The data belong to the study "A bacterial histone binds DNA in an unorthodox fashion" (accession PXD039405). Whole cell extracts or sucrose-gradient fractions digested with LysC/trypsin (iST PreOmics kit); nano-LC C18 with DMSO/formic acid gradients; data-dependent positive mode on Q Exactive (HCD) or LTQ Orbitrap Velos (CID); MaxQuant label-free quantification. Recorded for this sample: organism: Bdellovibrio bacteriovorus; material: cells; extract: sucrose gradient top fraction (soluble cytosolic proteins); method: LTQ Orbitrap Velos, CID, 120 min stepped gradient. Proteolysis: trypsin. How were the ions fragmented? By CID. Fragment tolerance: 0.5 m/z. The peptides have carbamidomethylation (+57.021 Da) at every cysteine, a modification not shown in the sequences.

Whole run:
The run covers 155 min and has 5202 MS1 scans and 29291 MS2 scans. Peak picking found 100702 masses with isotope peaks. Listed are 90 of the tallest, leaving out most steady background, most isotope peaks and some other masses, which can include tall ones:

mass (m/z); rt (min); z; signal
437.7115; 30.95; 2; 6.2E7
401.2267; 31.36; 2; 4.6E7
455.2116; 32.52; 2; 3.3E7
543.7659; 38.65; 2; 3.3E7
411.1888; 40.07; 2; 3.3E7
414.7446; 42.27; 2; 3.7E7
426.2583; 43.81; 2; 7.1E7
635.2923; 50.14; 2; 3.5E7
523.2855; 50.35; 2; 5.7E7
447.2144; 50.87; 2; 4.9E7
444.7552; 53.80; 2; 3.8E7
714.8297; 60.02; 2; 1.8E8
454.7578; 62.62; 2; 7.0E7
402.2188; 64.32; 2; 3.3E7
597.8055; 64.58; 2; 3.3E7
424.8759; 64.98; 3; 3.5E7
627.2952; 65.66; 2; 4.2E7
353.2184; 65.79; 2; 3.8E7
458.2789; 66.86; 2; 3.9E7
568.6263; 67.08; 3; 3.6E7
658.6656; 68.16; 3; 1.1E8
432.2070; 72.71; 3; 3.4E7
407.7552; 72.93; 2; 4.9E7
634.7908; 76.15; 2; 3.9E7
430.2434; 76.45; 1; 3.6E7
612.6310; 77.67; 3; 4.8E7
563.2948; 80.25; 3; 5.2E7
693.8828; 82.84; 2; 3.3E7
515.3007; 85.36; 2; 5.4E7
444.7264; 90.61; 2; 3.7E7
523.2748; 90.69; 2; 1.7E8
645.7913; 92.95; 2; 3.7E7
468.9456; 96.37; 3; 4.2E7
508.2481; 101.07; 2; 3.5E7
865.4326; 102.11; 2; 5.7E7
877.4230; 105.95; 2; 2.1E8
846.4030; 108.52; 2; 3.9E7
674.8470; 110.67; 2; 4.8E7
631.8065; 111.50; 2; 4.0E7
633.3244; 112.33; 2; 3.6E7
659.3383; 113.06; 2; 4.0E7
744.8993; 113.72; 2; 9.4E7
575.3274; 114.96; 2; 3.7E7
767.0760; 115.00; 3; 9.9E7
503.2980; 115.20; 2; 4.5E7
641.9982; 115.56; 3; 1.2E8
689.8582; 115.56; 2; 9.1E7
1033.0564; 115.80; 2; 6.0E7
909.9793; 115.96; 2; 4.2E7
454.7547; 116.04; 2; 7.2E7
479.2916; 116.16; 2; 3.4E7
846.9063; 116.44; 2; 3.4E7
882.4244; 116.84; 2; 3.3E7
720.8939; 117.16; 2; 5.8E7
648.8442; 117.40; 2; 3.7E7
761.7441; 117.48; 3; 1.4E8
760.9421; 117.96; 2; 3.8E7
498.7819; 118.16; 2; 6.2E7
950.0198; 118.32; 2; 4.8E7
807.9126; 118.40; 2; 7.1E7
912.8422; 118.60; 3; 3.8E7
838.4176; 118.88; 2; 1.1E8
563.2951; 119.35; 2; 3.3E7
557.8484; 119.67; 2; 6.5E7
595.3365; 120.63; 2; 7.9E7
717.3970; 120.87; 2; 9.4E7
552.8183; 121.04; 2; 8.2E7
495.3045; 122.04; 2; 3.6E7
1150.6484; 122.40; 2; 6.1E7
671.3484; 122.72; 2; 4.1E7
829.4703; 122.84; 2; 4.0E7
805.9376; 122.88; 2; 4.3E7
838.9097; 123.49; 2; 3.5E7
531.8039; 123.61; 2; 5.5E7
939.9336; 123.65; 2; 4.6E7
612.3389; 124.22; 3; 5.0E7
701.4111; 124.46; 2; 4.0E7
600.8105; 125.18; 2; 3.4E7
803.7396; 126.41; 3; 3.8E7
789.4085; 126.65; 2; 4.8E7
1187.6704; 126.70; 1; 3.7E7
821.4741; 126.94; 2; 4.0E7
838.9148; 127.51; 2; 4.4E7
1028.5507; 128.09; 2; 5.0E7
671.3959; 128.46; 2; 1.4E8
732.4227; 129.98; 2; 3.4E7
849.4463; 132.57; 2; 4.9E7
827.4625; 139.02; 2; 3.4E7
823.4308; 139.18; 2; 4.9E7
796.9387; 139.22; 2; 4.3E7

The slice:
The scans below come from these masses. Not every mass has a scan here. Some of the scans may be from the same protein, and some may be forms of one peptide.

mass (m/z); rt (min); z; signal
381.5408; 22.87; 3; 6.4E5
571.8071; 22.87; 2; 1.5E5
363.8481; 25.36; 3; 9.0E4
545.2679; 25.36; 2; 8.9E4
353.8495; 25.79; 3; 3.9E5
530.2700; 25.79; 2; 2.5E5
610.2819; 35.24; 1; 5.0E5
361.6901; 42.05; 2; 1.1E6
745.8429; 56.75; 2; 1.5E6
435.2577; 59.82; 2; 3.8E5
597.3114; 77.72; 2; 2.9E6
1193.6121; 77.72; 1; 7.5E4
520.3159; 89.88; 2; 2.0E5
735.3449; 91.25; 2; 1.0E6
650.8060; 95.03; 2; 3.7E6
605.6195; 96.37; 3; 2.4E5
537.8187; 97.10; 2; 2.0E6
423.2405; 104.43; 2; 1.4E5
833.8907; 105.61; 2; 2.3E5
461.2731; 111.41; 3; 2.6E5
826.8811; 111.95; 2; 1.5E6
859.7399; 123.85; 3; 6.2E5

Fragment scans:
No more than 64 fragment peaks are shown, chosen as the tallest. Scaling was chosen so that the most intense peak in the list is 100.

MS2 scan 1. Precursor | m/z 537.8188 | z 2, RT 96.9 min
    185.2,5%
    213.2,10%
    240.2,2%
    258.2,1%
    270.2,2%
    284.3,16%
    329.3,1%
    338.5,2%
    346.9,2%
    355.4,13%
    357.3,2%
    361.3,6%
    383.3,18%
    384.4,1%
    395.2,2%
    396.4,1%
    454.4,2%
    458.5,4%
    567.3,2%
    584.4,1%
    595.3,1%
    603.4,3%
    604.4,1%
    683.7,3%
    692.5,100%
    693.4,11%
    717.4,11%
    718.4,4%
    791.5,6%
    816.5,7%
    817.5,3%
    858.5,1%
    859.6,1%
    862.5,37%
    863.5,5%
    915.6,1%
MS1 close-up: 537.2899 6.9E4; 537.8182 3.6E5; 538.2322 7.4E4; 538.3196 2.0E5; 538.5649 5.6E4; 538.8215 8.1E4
Candidate: IVAVPSLGYR 99%
Fragment ions: 395.2 (y3), 692.5 (y6), 346.9 (y6++), 791.5 (y7), 862.5 (y8), 213.2 (b2), 284.3 (b3), 383.3 (b4), 185.2 (a2), 355.4 (a4), 384.4 (b4 isotope), 693.4 (y6 isotope), 863.5 (y8 isotope)

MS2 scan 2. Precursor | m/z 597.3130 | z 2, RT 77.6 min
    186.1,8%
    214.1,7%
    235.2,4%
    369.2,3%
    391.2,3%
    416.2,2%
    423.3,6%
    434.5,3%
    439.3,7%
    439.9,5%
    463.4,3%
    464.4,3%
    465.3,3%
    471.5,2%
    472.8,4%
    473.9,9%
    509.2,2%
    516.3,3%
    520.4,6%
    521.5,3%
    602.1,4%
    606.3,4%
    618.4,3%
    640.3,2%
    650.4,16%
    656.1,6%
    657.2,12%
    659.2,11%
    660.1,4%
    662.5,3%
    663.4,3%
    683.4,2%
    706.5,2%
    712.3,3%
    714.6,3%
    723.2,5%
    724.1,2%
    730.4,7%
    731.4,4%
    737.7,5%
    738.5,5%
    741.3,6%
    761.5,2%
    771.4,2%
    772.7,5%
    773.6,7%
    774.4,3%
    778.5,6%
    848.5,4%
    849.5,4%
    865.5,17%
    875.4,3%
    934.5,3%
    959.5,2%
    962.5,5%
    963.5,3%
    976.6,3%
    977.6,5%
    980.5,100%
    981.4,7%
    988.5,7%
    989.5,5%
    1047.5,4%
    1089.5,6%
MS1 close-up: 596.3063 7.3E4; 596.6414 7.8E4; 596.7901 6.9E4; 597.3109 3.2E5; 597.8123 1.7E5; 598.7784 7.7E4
Candidate: NVDSQINYLK 99%
Fragment ions: 423.3 (y3), 650.4 (y5), 778.5 (y6), 865.5 (y7), 980.5 (y8), 214.1 (b2), 416.2 (b4), 657.2 (b6), 771.4 (b7), 934.5 (b8), 1047.5 (b9), 761.5 (y6-NH3), 848.5 (y7-NH3), 962.5 (y8-H2O), 640.3 (b6-NH3), 186.1 (a2), 516.3 (a5), 981.4 (y8 isotope)

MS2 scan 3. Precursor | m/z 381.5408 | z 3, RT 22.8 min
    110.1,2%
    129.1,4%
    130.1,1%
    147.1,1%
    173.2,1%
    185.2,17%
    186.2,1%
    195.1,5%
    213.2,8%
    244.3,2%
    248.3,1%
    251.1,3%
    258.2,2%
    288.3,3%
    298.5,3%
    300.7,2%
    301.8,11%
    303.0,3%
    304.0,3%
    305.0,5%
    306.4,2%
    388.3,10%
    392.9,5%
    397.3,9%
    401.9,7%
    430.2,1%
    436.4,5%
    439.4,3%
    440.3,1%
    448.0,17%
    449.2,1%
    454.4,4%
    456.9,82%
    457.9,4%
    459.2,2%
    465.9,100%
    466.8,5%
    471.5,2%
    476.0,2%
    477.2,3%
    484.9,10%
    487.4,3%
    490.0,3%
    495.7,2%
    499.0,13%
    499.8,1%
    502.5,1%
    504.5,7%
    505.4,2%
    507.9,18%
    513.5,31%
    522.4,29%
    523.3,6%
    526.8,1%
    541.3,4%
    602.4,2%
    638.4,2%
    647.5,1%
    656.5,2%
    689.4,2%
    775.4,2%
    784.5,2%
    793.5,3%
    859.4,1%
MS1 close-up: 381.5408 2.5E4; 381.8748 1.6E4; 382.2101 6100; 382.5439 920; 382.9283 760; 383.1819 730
Candidate: VLHHDSLGHK 99%
Fragment ions: 454.4 (y4), 541.3 (y5), 656.5 (y6), 793.5 (y7), 397.3 (y7++), 465.9 (y8++), 522.4 (y9++), 213.2 (b2), 487.4 (b4), 602.4 (b5), 301.8 (b5++), 401.9 (b7++), 859.4 (b8), 499.0 (b9++), 129.1 (y1-H2O), 436.4 (y4-H2O), 388.3 (y7-H2O++), 456.9 (y8-H2O++), 513.5 (y9-H2O++), 195.1 (b2-H2O), 185.2 (a2), 110.1 (H immonium)

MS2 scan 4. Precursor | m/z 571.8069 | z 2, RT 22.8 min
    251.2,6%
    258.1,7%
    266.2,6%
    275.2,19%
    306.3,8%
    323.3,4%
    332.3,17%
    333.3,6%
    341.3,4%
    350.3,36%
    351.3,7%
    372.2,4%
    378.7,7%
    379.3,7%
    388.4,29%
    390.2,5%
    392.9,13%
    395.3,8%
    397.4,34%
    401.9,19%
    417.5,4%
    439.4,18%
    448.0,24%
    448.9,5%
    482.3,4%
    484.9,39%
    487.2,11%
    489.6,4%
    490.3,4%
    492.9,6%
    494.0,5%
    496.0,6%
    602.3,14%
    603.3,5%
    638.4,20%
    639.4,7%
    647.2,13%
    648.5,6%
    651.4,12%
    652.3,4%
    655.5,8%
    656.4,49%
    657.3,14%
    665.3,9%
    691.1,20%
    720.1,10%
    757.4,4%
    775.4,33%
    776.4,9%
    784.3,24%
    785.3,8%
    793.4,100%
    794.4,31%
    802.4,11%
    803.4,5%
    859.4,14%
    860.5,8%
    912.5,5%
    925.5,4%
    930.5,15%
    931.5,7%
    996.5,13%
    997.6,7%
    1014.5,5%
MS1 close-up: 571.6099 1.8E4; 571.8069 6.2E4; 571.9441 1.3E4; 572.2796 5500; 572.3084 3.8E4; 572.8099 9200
The same neutral mass as scan 3, in a different charge state and at about the same time. Recurring here: scan 3's b4, b5, b7++, b8, y6, y7 and y7++.
Candidate: VLHHDSLGHK 99%
Fragment ions: 341.3 (y3), 656.4 (y6), 793.4 (y7), 397.4 (y7++), 930.5 (y8), 350.3 (b3), 487.2 (b4), 602.3 (b5), 802.4 (b7), 401.9 (b7++), 859.4 (b8), 996.5 (b9), 266.2 (y2-H2O), 323.3 (y3-H2O), 638.4 (y6-H2O), 388.4 (y7-H2O++), 912.5 (y8-H2O), 332.3 (b3-H2O), 351.3 (b3 isotope), 603.3 (b5 isotope), 657.3 (y6 isotope), 794.4 (y7 isotope), 803.4 (b7 isotope), 860.5 (b8 isotope), 931.5 (y8 isotope), 997.6 (b9 isotope)

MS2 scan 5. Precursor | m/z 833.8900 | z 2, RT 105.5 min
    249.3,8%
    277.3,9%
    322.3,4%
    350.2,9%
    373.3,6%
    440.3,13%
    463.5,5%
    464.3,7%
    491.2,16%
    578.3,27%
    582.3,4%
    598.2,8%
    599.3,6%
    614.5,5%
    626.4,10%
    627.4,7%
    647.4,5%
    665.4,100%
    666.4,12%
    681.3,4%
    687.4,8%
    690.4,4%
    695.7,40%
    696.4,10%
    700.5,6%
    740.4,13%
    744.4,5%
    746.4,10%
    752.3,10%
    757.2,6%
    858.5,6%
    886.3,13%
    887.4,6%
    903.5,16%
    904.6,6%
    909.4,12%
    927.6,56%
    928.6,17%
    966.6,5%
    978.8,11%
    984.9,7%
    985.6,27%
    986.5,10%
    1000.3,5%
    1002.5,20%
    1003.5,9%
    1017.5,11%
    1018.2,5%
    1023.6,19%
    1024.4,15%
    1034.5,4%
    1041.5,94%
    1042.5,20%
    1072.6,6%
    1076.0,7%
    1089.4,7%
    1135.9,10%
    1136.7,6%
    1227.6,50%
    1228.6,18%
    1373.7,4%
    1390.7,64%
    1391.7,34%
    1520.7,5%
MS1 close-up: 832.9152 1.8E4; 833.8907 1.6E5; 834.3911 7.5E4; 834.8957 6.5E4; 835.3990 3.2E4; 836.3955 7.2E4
Candidate: YIYWNYVSSSQEK 99%
Fragment ions: 491.2 (y4), 578.3 (y5), 665.4 (y6), 927.6 (y8), 464.3 (y8++), 1041.5 (y9), 1227.6 (y10), 614.5 (y10++), 1390.7 (y11), 695.7 (y11++), 752.3 (y12++), 277.3 (b2), 440.3 (b3), 626.4 (b4), 740.4 (b5), 903.5 (b6), 1002.5 (b7), 1520.7 (b12), 647.4 (y6-H2O), 746.4 (y7-H2O), 1023.6 (y9-H2O), 1072.6 (b8-NH3), 249.3 (a2), 666.4 (y6 isotope), 904.6 (b6 isotope), 928.6 (y8 isotope), 1003.5 (b7 isotope), 1042.5 (y9 isotope), 1228.6 (y10 isotope)

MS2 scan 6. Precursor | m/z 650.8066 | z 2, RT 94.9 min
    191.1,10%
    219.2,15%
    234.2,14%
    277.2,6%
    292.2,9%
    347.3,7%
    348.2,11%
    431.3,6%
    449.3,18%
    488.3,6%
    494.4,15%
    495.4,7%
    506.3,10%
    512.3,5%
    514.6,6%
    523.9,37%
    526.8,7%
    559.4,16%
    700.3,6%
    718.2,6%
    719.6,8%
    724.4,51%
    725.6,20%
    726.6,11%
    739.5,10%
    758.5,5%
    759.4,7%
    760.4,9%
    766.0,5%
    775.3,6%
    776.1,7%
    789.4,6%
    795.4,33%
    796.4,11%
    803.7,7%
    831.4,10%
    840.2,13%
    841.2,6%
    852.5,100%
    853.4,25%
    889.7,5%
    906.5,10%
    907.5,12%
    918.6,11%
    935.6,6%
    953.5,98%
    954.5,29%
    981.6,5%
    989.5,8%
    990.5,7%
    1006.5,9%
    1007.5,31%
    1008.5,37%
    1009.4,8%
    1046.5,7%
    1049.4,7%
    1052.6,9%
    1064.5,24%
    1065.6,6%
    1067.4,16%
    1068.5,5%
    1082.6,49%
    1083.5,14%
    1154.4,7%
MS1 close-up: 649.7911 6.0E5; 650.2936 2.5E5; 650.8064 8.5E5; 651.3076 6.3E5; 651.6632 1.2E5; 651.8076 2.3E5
Candidate: AFETGADDFISK 99%
Fragment ions: 234.2 (y2), 347.3 (y3), 494.4 (y4), 724.4 (y6), 795.4 (y7), 852.5 (y8), 953.5 (y9), 1082.6 (y10), 219.2 (b2), 348.2 (b3), 449.3 (b4), 506.3 (b5), 1067.4 (b10), 935.6 (y9-H2O), 1064.5 (y10-H2O), 431.3 (b4-H2O), 488.3 (b5-H2O), 559.4 (b6-H2O), 789.4 (b8-H2O), 191.1 (a2), 796.4 (y7 isotope), 853.4 (y8 isotope), 1068.5 (b10 isotope), 1083.5 (y10 isotope)

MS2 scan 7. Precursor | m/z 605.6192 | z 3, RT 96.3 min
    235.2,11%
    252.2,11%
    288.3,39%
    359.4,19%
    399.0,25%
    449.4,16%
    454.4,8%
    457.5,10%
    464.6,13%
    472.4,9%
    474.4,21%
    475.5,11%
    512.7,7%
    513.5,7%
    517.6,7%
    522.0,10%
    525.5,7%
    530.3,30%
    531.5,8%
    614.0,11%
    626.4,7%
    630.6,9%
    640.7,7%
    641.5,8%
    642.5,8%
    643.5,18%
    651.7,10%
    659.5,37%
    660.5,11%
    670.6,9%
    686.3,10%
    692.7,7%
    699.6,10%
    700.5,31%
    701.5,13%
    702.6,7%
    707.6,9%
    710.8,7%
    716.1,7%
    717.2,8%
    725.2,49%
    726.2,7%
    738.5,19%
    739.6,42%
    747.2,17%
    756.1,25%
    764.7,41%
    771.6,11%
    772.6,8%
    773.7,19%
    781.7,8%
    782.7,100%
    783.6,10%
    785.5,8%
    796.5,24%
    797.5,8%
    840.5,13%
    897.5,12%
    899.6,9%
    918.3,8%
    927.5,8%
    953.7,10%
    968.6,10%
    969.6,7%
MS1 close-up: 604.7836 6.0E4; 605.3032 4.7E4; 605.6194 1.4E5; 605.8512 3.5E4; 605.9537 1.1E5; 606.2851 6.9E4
Candidate: NHDFEGFATHELEIR 99%
Fragment ions: 288.3 (y2), 530.3 (y4), 659.5 (y5), 796.5 (y6), 399.0 (y6++), 897.5 (y7), 449.4 (y7++), 968.6 (y8), 651.7 (y11++), 725.2 (y12++), 782.7 (y13++), 252.2 (b2), 764.7 (b13++), 513.5 (y4-NH3), 641.5 (y5-H2O), 716.1 (y12-H2O++), 235.2 (b2-NH3), 626.4 (b5-NH3), 642.5 (y11-H2O++ or y5-NH3), 643.5 (b11++ or b5), 531.5 (y4 isotope), 660.5 (y5 isotope), 797.5 (y6 isotope), 969.6 (y8 isotope)

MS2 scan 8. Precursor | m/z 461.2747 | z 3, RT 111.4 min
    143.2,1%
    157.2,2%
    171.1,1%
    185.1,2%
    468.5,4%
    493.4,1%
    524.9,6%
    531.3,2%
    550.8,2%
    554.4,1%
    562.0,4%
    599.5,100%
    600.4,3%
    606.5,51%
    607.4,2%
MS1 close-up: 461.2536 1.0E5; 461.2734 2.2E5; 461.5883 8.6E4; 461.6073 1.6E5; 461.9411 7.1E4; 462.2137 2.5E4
Candidate: ALPDIEVIDLRK 90%
Fragment ions: 550.8 (y9++), 599.5 (y10++), 185.1 (b2), 157.2 (a2)

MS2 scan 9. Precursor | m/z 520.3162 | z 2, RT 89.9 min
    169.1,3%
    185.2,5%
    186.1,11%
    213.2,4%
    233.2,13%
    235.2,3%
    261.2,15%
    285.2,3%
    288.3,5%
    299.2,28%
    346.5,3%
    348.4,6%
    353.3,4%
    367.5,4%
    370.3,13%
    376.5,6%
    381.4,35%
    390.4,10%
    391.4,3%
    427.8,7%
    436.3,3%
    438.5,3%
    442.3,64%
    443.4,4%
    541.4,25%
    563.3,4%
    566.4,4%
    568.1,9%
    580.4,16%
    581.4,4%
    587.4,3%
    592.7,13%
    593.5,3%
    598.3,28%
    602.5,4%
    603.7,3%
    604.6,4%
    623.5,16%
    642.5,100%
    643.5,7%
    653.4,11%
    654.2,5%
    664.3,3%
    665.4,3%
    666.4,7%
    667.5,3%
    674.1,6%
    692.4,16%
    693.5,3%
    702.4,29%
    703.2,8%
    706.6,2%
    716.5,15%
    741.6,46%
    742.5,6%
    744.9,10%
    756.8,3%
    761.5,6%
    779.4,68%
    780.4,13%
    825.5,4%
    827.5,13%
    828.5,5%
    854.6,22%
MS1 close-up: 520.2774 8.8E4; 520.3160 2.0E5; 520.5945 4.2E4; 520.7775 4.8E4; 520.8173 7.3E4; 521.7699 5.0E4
Candidate: GQLVTVPLGR 99%
Fragment ions: 442.3 (y4), 541.4 (y5), 642.5 (y6), 741.6 (y7), 854.6 (y8), 427.8 (y8++), 186.1 (b2), 299.2 (b3), 598.3 (b6), 169.1 (b2-NH3), 381.4 (b4-NH3), 580.4 (b6-H2O), 370.3 (a4), 443.4 (y4 isotope), 643.5 (y6 isotope), 742.5 (y7 isotope)

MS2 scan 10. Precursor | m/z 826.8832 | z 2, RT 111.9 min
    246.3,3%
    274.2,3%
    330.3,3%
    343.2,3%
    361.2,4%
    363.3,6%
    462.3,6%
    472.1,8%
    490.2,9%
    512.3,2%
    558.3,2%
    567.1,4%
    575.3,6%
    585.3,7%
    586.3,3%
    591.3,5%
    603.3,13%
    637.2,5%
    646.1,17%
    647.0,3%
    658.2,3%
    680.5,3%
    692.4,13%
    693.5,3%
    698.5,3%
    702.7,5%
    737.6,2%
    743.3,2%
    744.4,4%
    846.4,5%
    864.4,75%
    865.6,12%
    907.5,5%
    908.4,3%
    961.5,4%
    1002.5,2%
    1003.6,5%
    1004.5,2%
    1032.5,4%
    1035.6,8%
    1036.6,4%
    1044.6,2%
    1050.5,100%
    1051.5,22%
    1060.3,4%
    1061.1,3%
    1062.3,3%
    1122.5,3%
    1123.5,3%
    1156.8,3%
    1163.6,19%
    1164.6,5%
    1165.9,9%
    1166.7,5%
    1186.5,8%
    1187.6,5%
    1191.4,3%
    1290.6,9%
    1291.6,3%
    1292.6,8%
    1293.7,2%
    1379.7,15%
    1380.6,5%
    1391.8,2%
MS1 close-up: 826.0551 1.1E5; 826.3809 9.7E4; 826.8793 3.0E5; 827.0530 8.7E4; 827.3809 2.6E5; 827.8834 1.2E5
Candidate: CLSEIWGDTEVTSR 99%
Fragment ions: 363.3 (y3), 591.3 (y5), 692.4 (y6), 864.4 (y8), 1050.5 (y9), 1163.6 (y10), 1292.6 (y11), 1379.7 (y12), 274.2 (b2), 361.2 (b3), 490.2 (b4), 603.3 (b5), 961.5 (b8), 1062.3 (b9), 1191.4 (b10), 1290.6 (b11), 1032.5 (y9-H2O), 343.2 (b3-H2O), 472.1 (b4-H2O), 585.3 (b5-H2O), 1044.6 (b9-H2O), 246.3 (a2), 575.3 (a5), 693.5 (y6 isotope), 865.6 (y8 isotope), 1051.5 (y9 isotope), 1164.6 (y10 isotope), 1291.6 (b11 isotope), 1293.7 (y11 isotope), 1380.6 (y12 isotope)

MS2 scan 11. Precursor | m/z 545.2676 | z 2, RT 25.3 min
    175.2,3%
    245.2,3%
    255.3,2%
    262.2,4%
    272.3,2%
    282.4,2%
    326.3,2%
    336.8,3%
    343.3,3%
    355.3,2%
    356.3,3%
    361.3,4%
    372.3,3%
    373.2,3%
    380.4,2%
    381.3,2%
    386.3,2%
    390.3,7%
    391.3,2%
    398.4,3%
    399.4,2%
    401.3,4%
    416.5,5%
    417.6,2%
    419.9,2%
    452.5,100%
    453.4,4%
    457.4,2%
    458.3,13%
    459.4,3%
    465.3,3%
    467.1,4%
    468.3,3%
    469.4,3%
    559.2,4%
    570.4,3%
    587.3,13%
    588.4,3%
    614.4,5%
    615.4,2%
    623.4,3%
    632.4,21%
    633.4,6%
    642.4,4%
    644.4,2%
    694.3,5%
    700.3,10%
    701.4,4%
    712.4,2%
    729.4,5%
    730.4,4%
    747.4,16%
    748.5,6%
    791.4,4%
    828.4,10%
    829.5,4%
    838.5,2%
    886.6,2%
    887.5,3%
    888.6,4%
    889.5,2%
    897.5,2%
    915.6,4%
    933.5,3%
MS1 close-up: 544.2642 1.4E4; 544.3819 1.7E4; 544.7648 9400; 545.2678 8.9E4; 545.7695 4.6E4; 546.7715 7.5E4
Candidate: ADRDEIQSR 99%
Fragment ions: 175.2 (y1), 262.2 (y2), 390.3 (y3), 632.4 (y5), 747.4 (y6), 452.5 (y7++), 343.3 (b3), 458.3 (b4), 587.3 (b5), 700.3 (b6), 828.4 (b7), 915.6 (b8), 245.2 (y2-NH3), 372.3 (y3-H2O), 373.2 (y3-NH3), 614.4 (y5-H2O), 729.4 (y6-H2O), 886.6 (y7-NH3), 570.4 (b5-NH3), 897.5 (b8-H2O), 887.5 (a8), 391.3 (y3 isotope), 459.4 (b4 isotope), 588.4 (b5 isotope), 633.4 (y5 isotope), 701.4 (b6 isotope), 748.5 (y6 isotope), 829.5 (b7 isotope)

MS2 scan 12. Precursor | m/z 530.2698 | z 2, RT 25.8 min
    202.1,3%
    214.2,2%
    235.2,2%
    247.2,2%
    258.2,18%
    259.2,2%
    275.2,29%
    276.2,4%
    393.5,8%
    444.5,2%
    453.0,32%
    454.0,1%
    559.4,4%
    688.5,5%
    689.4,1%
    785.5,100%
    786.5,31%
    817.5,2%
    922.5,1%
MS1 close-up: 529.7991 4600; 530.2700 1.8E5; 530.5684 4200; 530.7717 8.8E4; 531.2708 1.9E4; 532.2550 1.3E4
Candidate: HHPESSIPR 99%
Fragment ions: 559.4 (y5), 688.5 (y6), 785.5 (y7), 393.5 (y7++), 275.2 (b2), 453.0 (y8-H2O++), 258.2 (b2-NH3), 247.2 (a2), 689.4 (y6 isotope), 786.5 (y7 isotope)

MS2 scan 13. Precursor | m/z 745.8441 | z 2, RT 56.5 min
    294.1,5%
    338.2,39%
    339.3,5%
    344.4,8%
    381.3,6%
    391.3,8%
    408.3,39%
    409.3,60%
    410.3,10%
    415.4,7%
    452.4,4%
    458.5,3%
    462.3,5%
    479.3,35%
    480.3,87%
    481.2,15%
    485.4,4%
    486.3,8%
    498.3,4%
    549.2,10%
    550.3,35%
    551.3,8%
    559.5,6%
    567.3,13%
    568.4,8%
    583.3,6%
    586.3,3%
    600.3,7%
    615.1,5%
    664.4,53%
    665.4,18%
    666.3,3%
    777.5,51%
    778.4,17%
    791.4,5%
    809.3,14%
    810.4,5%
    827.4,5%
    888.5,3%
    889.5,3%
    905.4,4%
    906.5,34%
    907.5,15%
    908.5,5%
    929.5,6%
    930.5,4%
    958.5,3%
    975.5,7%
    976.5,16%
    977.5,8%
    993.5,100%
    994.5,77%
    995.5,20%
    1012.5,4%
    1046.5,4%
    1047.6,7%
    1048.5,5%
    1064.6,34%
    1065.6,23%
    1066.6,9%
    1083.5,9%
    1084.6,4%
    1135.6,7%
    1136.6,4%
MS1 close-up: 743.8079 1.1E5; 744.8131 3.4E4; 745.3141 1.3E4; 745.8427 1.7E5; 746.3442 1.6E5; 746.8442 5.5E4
Candidate: EPEAASELNAANM(ox)K 99%
Fragment ions: 294.1 (y2), 408.3 (y3), 479.3 (y4), 550.3 (y5), 664.4 (y6), 777.5 (y7), 906.5 (y8), 993.5 (y9), 1064.6 (y10), 1135.6 (y11), 498.3 (b5), 827.4 (b8), 1012.5 (b10), 1083.5 (b11), 391.3 (y3-NH3), 462.3 (y4-NH3), 888.5 (y8-H2O), 889.5 (y8-NH3), 975.5 (y9-H2O), 976.5 (y9-NH3), 1046.5 (y10-H2O), 1047.6 (y10-NH3), 338.2 (b3-H2O), 409.3 (b4-H2O), 480.3 (b5-H2O), 567.3 (b6-H2O), 809.3 (b8-H2O), 410.3 (b4-H2O isotope), 481.2 (b5-H2O isotope), 551.3 (y5 isotope), 665.4 (y6 isotope), 778.4 (y7 isotope), 810.4 (b8-H2O isotope), 907.5 (y8 isotope), 977.5 (y9-NH3 isotope), 994.5 (y9 isotope), 1048.5 (y10-NH3 isotope), 1084.6 (b11 isotope), 1136.6 (y11 isotope)

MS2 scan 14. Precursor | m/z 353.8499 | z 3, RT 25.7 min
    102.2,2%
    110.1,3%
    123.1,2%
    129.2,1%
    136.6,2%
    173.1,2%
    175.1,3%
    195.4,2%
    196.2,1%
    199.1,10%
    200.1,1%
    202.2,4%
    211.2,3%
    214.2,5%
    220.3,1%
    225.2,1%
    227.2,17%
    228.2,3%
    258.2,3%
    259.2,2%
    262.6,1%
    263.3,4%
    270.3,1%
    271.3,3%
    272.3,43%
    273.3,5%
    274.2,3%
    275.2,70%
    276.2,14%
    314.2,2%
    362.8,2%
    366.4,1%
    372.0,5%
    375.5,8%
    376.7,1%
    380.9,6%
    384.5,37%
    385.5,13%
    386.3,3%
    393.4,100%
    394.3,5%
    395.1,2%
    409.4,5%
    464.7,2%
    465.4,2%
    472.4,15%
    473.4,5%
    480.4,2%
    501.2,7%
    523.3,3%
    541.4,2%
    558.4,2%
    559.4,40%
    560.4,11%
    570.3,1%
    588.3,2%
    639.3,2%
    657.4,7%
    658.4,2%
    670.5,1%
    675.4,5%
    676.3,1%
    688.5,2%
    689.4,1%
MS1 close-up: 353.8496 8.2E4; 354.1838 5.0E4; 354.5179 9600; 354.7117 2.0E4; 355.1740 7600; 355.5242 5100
The same neutral mass as scan 12, in a different charge state and at about the same time. Recurring here: scan 12's b2, y5, y6 and y7++.
Candidate: HHPESSIPR 99%
Fragment ions: 175.1 (y1), 272.3 (y2), 472.4 (y4), 559.4 (y5), 688.5 (y6), 393.4 (y7++), 275.2 (b2), 501.2 (b4), 675.4 (b6), 541.4 (y5-H2O), 384.5 (y7-H2O++), 657.4 (b6-H2O), 473.4 (y4 isotope), 560.4 (y5 isotope), 658.4 (b6-H2O isotope), 676.3 (b6 isotope), 689.4 (y6 isotope)

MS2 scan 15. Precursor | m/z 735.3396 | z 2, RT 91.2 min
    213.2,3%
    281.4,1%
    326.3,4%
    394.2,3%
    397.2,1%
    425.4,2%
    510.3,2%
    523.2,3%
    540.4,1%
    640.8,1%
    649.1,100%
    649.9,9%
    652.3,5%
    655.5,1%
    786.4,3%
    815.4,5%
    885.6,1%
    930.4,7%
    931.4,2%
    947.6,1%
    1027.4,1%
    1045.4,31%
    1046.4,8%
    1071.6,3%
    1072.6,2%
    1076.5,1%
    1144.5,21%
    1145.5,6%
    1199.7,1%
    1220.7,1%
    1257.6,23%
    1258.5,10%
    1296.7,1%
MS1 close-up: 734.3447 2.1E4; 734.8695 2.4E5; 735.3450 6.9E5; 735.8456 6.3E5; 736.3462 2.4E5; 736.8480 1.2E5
Candidate: IVIVDDYEESCK 90%
Fragment ions: 394.2 (y3), 523.2 (y4), 652.3 (y5), 815.4 (y6), 930.4 (y7), 1045.4 (y8), 1144.5 (y9), 1257.6 (y10), 213.2 (b2), 326.3 (b3), 425.4 (b4), 540.4 (b5), 655.5 (b6), 947.6 (b8), 1076.5 (b9), 1027.4 (y8-H2O), 931.4 (y7 isotope), 1046.4 (y8 isotope), 1258.5 (y10 isotope)

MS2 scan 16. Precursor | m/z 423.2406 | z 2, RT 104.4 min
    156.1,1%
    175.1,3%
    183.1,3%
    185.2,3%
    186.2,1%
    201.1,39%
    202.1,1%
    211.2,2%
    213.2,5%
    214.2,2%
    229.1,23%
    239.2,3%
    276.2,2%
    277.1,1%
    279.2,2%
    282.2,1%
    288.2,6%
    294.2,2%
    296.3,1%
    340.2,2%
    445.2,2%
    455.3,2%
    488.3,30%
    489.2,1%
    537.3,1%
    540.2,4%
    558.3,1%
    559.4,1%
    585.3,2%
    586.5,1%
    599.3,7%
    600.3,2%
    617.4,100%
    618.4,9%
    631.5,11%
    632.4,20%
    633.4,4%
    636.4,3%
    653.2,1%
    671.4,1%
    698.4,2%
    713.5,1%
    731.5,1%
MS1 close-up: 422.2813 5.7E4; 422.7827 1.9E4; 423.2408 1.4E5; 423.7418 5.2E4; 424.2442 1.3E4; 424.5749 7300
Candidate: DIESILR 80%; alternatively another sequence or form 20%
Fragment ions: 175.1 (y1), 288.2 (y2), 488.3 (y4), 617.4 (y5), 229.1 (b2), 599.3 (y5-H2O), 211.2 (b2-H2O), 340.2 (b3-H2O), 540.2 (b5-H2O), 201.1 (a2), 489.2 (y4 isotope), 618.4 (y5 isotope)

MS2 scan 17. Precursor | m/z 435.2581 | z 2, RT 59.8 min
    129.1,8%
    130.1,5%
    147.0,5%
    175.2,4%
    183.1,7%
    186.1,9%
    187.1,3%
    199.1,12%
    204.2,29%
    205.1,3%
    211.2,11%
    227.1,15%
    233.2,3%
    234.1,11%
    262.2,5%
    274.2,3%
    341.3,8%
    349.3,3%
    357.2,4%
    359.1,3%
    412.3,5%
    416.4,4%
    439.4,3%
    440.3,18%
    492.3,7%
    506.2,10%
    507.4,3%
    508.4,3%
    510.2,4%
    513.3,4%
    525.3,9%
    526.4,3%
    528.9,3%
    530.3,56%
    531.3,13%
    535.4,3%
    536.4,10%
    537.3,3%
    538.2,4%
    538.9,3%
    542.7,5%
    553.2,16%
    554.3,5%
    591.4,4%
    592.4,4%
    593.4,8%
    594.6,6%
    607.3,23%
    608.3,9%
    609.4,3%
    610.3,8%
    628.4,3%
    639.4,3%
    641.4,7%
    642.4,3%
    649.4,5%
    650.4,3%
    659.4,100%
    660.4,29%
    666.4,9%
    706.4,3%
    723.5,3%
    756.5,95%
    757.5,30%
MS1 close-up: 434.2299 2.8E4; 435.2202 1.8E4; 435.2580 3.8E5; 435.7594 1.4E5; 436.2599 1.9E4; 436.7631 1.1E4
Candidate: LPENVIGK 99%
Fragment ions: 147.0 (y1), 204.2 (y2), 530.3 (y5), 659.4 (y6), 756.5 (y7), 211.2 (b2), 553.2 (b5), 666.4 (b6), 723.5 (b7), 129.1 (y1-H2O), 186.1 (y2-H2O), 513.3 (y5-NH3), 641.4 (y6-H2O), 535.4 (b5-H2O), 649.4 (b6-NH3), 706.4 (b7-NH3), 183.1 (a2), 525.3 (a5), 531.3 (y5 isotope), 554.3 (b5 isotope), 650.4 (b6-NH3 isotope), 660.4 (y6 isotope), 757.5 (y7 isotope)

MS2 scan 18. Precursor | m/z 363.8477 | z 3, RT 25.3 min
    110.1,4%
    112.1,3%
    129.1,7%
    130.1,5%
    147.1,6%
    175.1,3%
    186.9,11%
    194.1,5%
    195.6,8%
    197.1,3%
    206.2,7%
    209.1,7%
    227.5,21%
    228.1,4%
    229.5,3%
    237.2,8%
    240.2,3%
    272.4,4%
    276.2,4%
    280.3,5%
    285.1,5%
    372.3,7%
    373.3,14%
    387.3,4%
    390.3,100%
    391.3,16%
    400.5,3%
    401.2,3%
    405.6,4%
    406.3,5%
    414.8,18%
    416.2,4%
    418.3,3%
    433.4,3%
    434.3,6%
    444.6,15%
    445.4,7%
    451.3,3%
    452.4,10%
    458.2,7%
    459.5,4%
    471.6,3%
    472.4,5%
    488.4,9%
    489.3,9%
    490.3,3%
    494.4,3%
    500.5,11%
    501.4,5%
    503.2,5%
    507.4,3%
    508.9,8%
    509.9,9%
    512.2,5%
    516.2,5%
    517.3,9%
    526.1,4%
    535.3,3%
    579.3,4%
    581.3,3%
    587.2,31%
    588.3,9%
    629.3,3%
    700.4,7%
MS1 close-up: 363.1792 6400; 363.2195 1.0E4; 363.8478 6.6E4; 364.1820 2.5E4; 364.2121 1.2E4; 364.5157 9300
The same neutral mass as scan 11, in a different charge state and at about the same time. Shared peaks include that scan's b5, b6, y1, y3 and y7++.
Candidate: ADRDEIQSR 99%
Fragment ions: 175.1 (y1), 390.3 (y3), 503.2 (y4), 452.4 (y7++), 509.9 (y8++), 186.9 (b2), 587.2 (b5), 700.4 (b6), 414.8 (b7++), 373.3 (y3-NH3), 391.3 (y3 isotope), 588.3 (b5 isotope)

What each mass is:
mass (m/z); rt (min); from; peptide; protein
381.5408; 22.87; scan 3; VLHHDSLGHK; Putative pirin-related protein (Q6MNL6)
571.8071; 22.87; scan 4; VLHHDSLGHK; Putative pirin-related protein (Q6MNL6)
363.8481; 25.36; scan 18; ADRDEIQSR; priA
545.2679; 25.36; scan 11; ADRDEIQSR; priA
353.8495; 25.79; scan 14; HHPESSIPR; Putative pirin-related protein (Q6MNL6)
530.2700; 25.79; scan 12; HHPESSIPR; Putative pirin-related protein (Q6MNL6)
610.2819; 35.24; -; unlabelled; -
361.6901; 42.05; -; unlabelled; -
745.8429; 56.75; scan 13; EPEAASELNAANM(ox)K; Two-component response regulator (Q6MR66)
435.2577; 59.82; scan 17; LPENVIGK; Putative pirin-related protein (Q6MNL6)
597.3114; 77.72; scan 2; NVDSQINYLK; Two-component response regulator (Q6MR66)
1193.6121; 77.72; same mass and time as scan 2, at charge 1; NVDSQINYLK; Two-component response regulator (Q6MR66)
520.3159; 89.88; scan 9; GQLVTVPLGR; priA
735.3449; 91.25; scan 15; IVIVDDYEESCK; Two-component response regulator (Q6MR66)
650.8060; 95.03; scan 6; AFETGADDFISK; Two-component response regulator (Q6MR66)
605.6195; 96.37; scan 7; NHDFEGFATHELEIR; priA
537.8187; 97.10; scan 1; IVAVPSLGYR; Two-component response regulator (Q6MR66)
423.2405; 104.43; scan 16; DIESILR (uncertain); Putative lipoprotein (Q6MR05), if the peptide is right
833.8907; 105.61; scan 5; YIYWNYVSSSQEK; Putative pirin-related protein (Q6MNL6)
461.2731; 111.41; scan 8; ALPDIEVIDLRK; priA
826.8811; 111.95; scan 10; CLSEIWGDTEVTSR; Two-component response regulator (Q6MR66)
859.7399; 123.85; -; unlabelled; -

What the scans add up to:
- Scans 1, 2, 6, 10, 13 and 15: 6 peptides of Two-component response regulator (Bd0233, Q6MR66). These scans cover residues 32-43, 120-131, 150-163, 204-227 and 237-246 of its 251 residues.
- Scans 3, 4, 5, 12, 14 and 17: 4 peptides of Putative pirin-related protein (Bd1232, Q6MNL6). These scans cover residues 77-86, 109-116, 142-150 and 253-265 of its 298 residues.
- Scans 7, 8, 9, 11 and 18: 4 peptides of Replication restart protein PriA (priA, Q6MGZ0). These scans cover residues 30-39, 314-325, 453-461 and 558-572 of its 681 residues.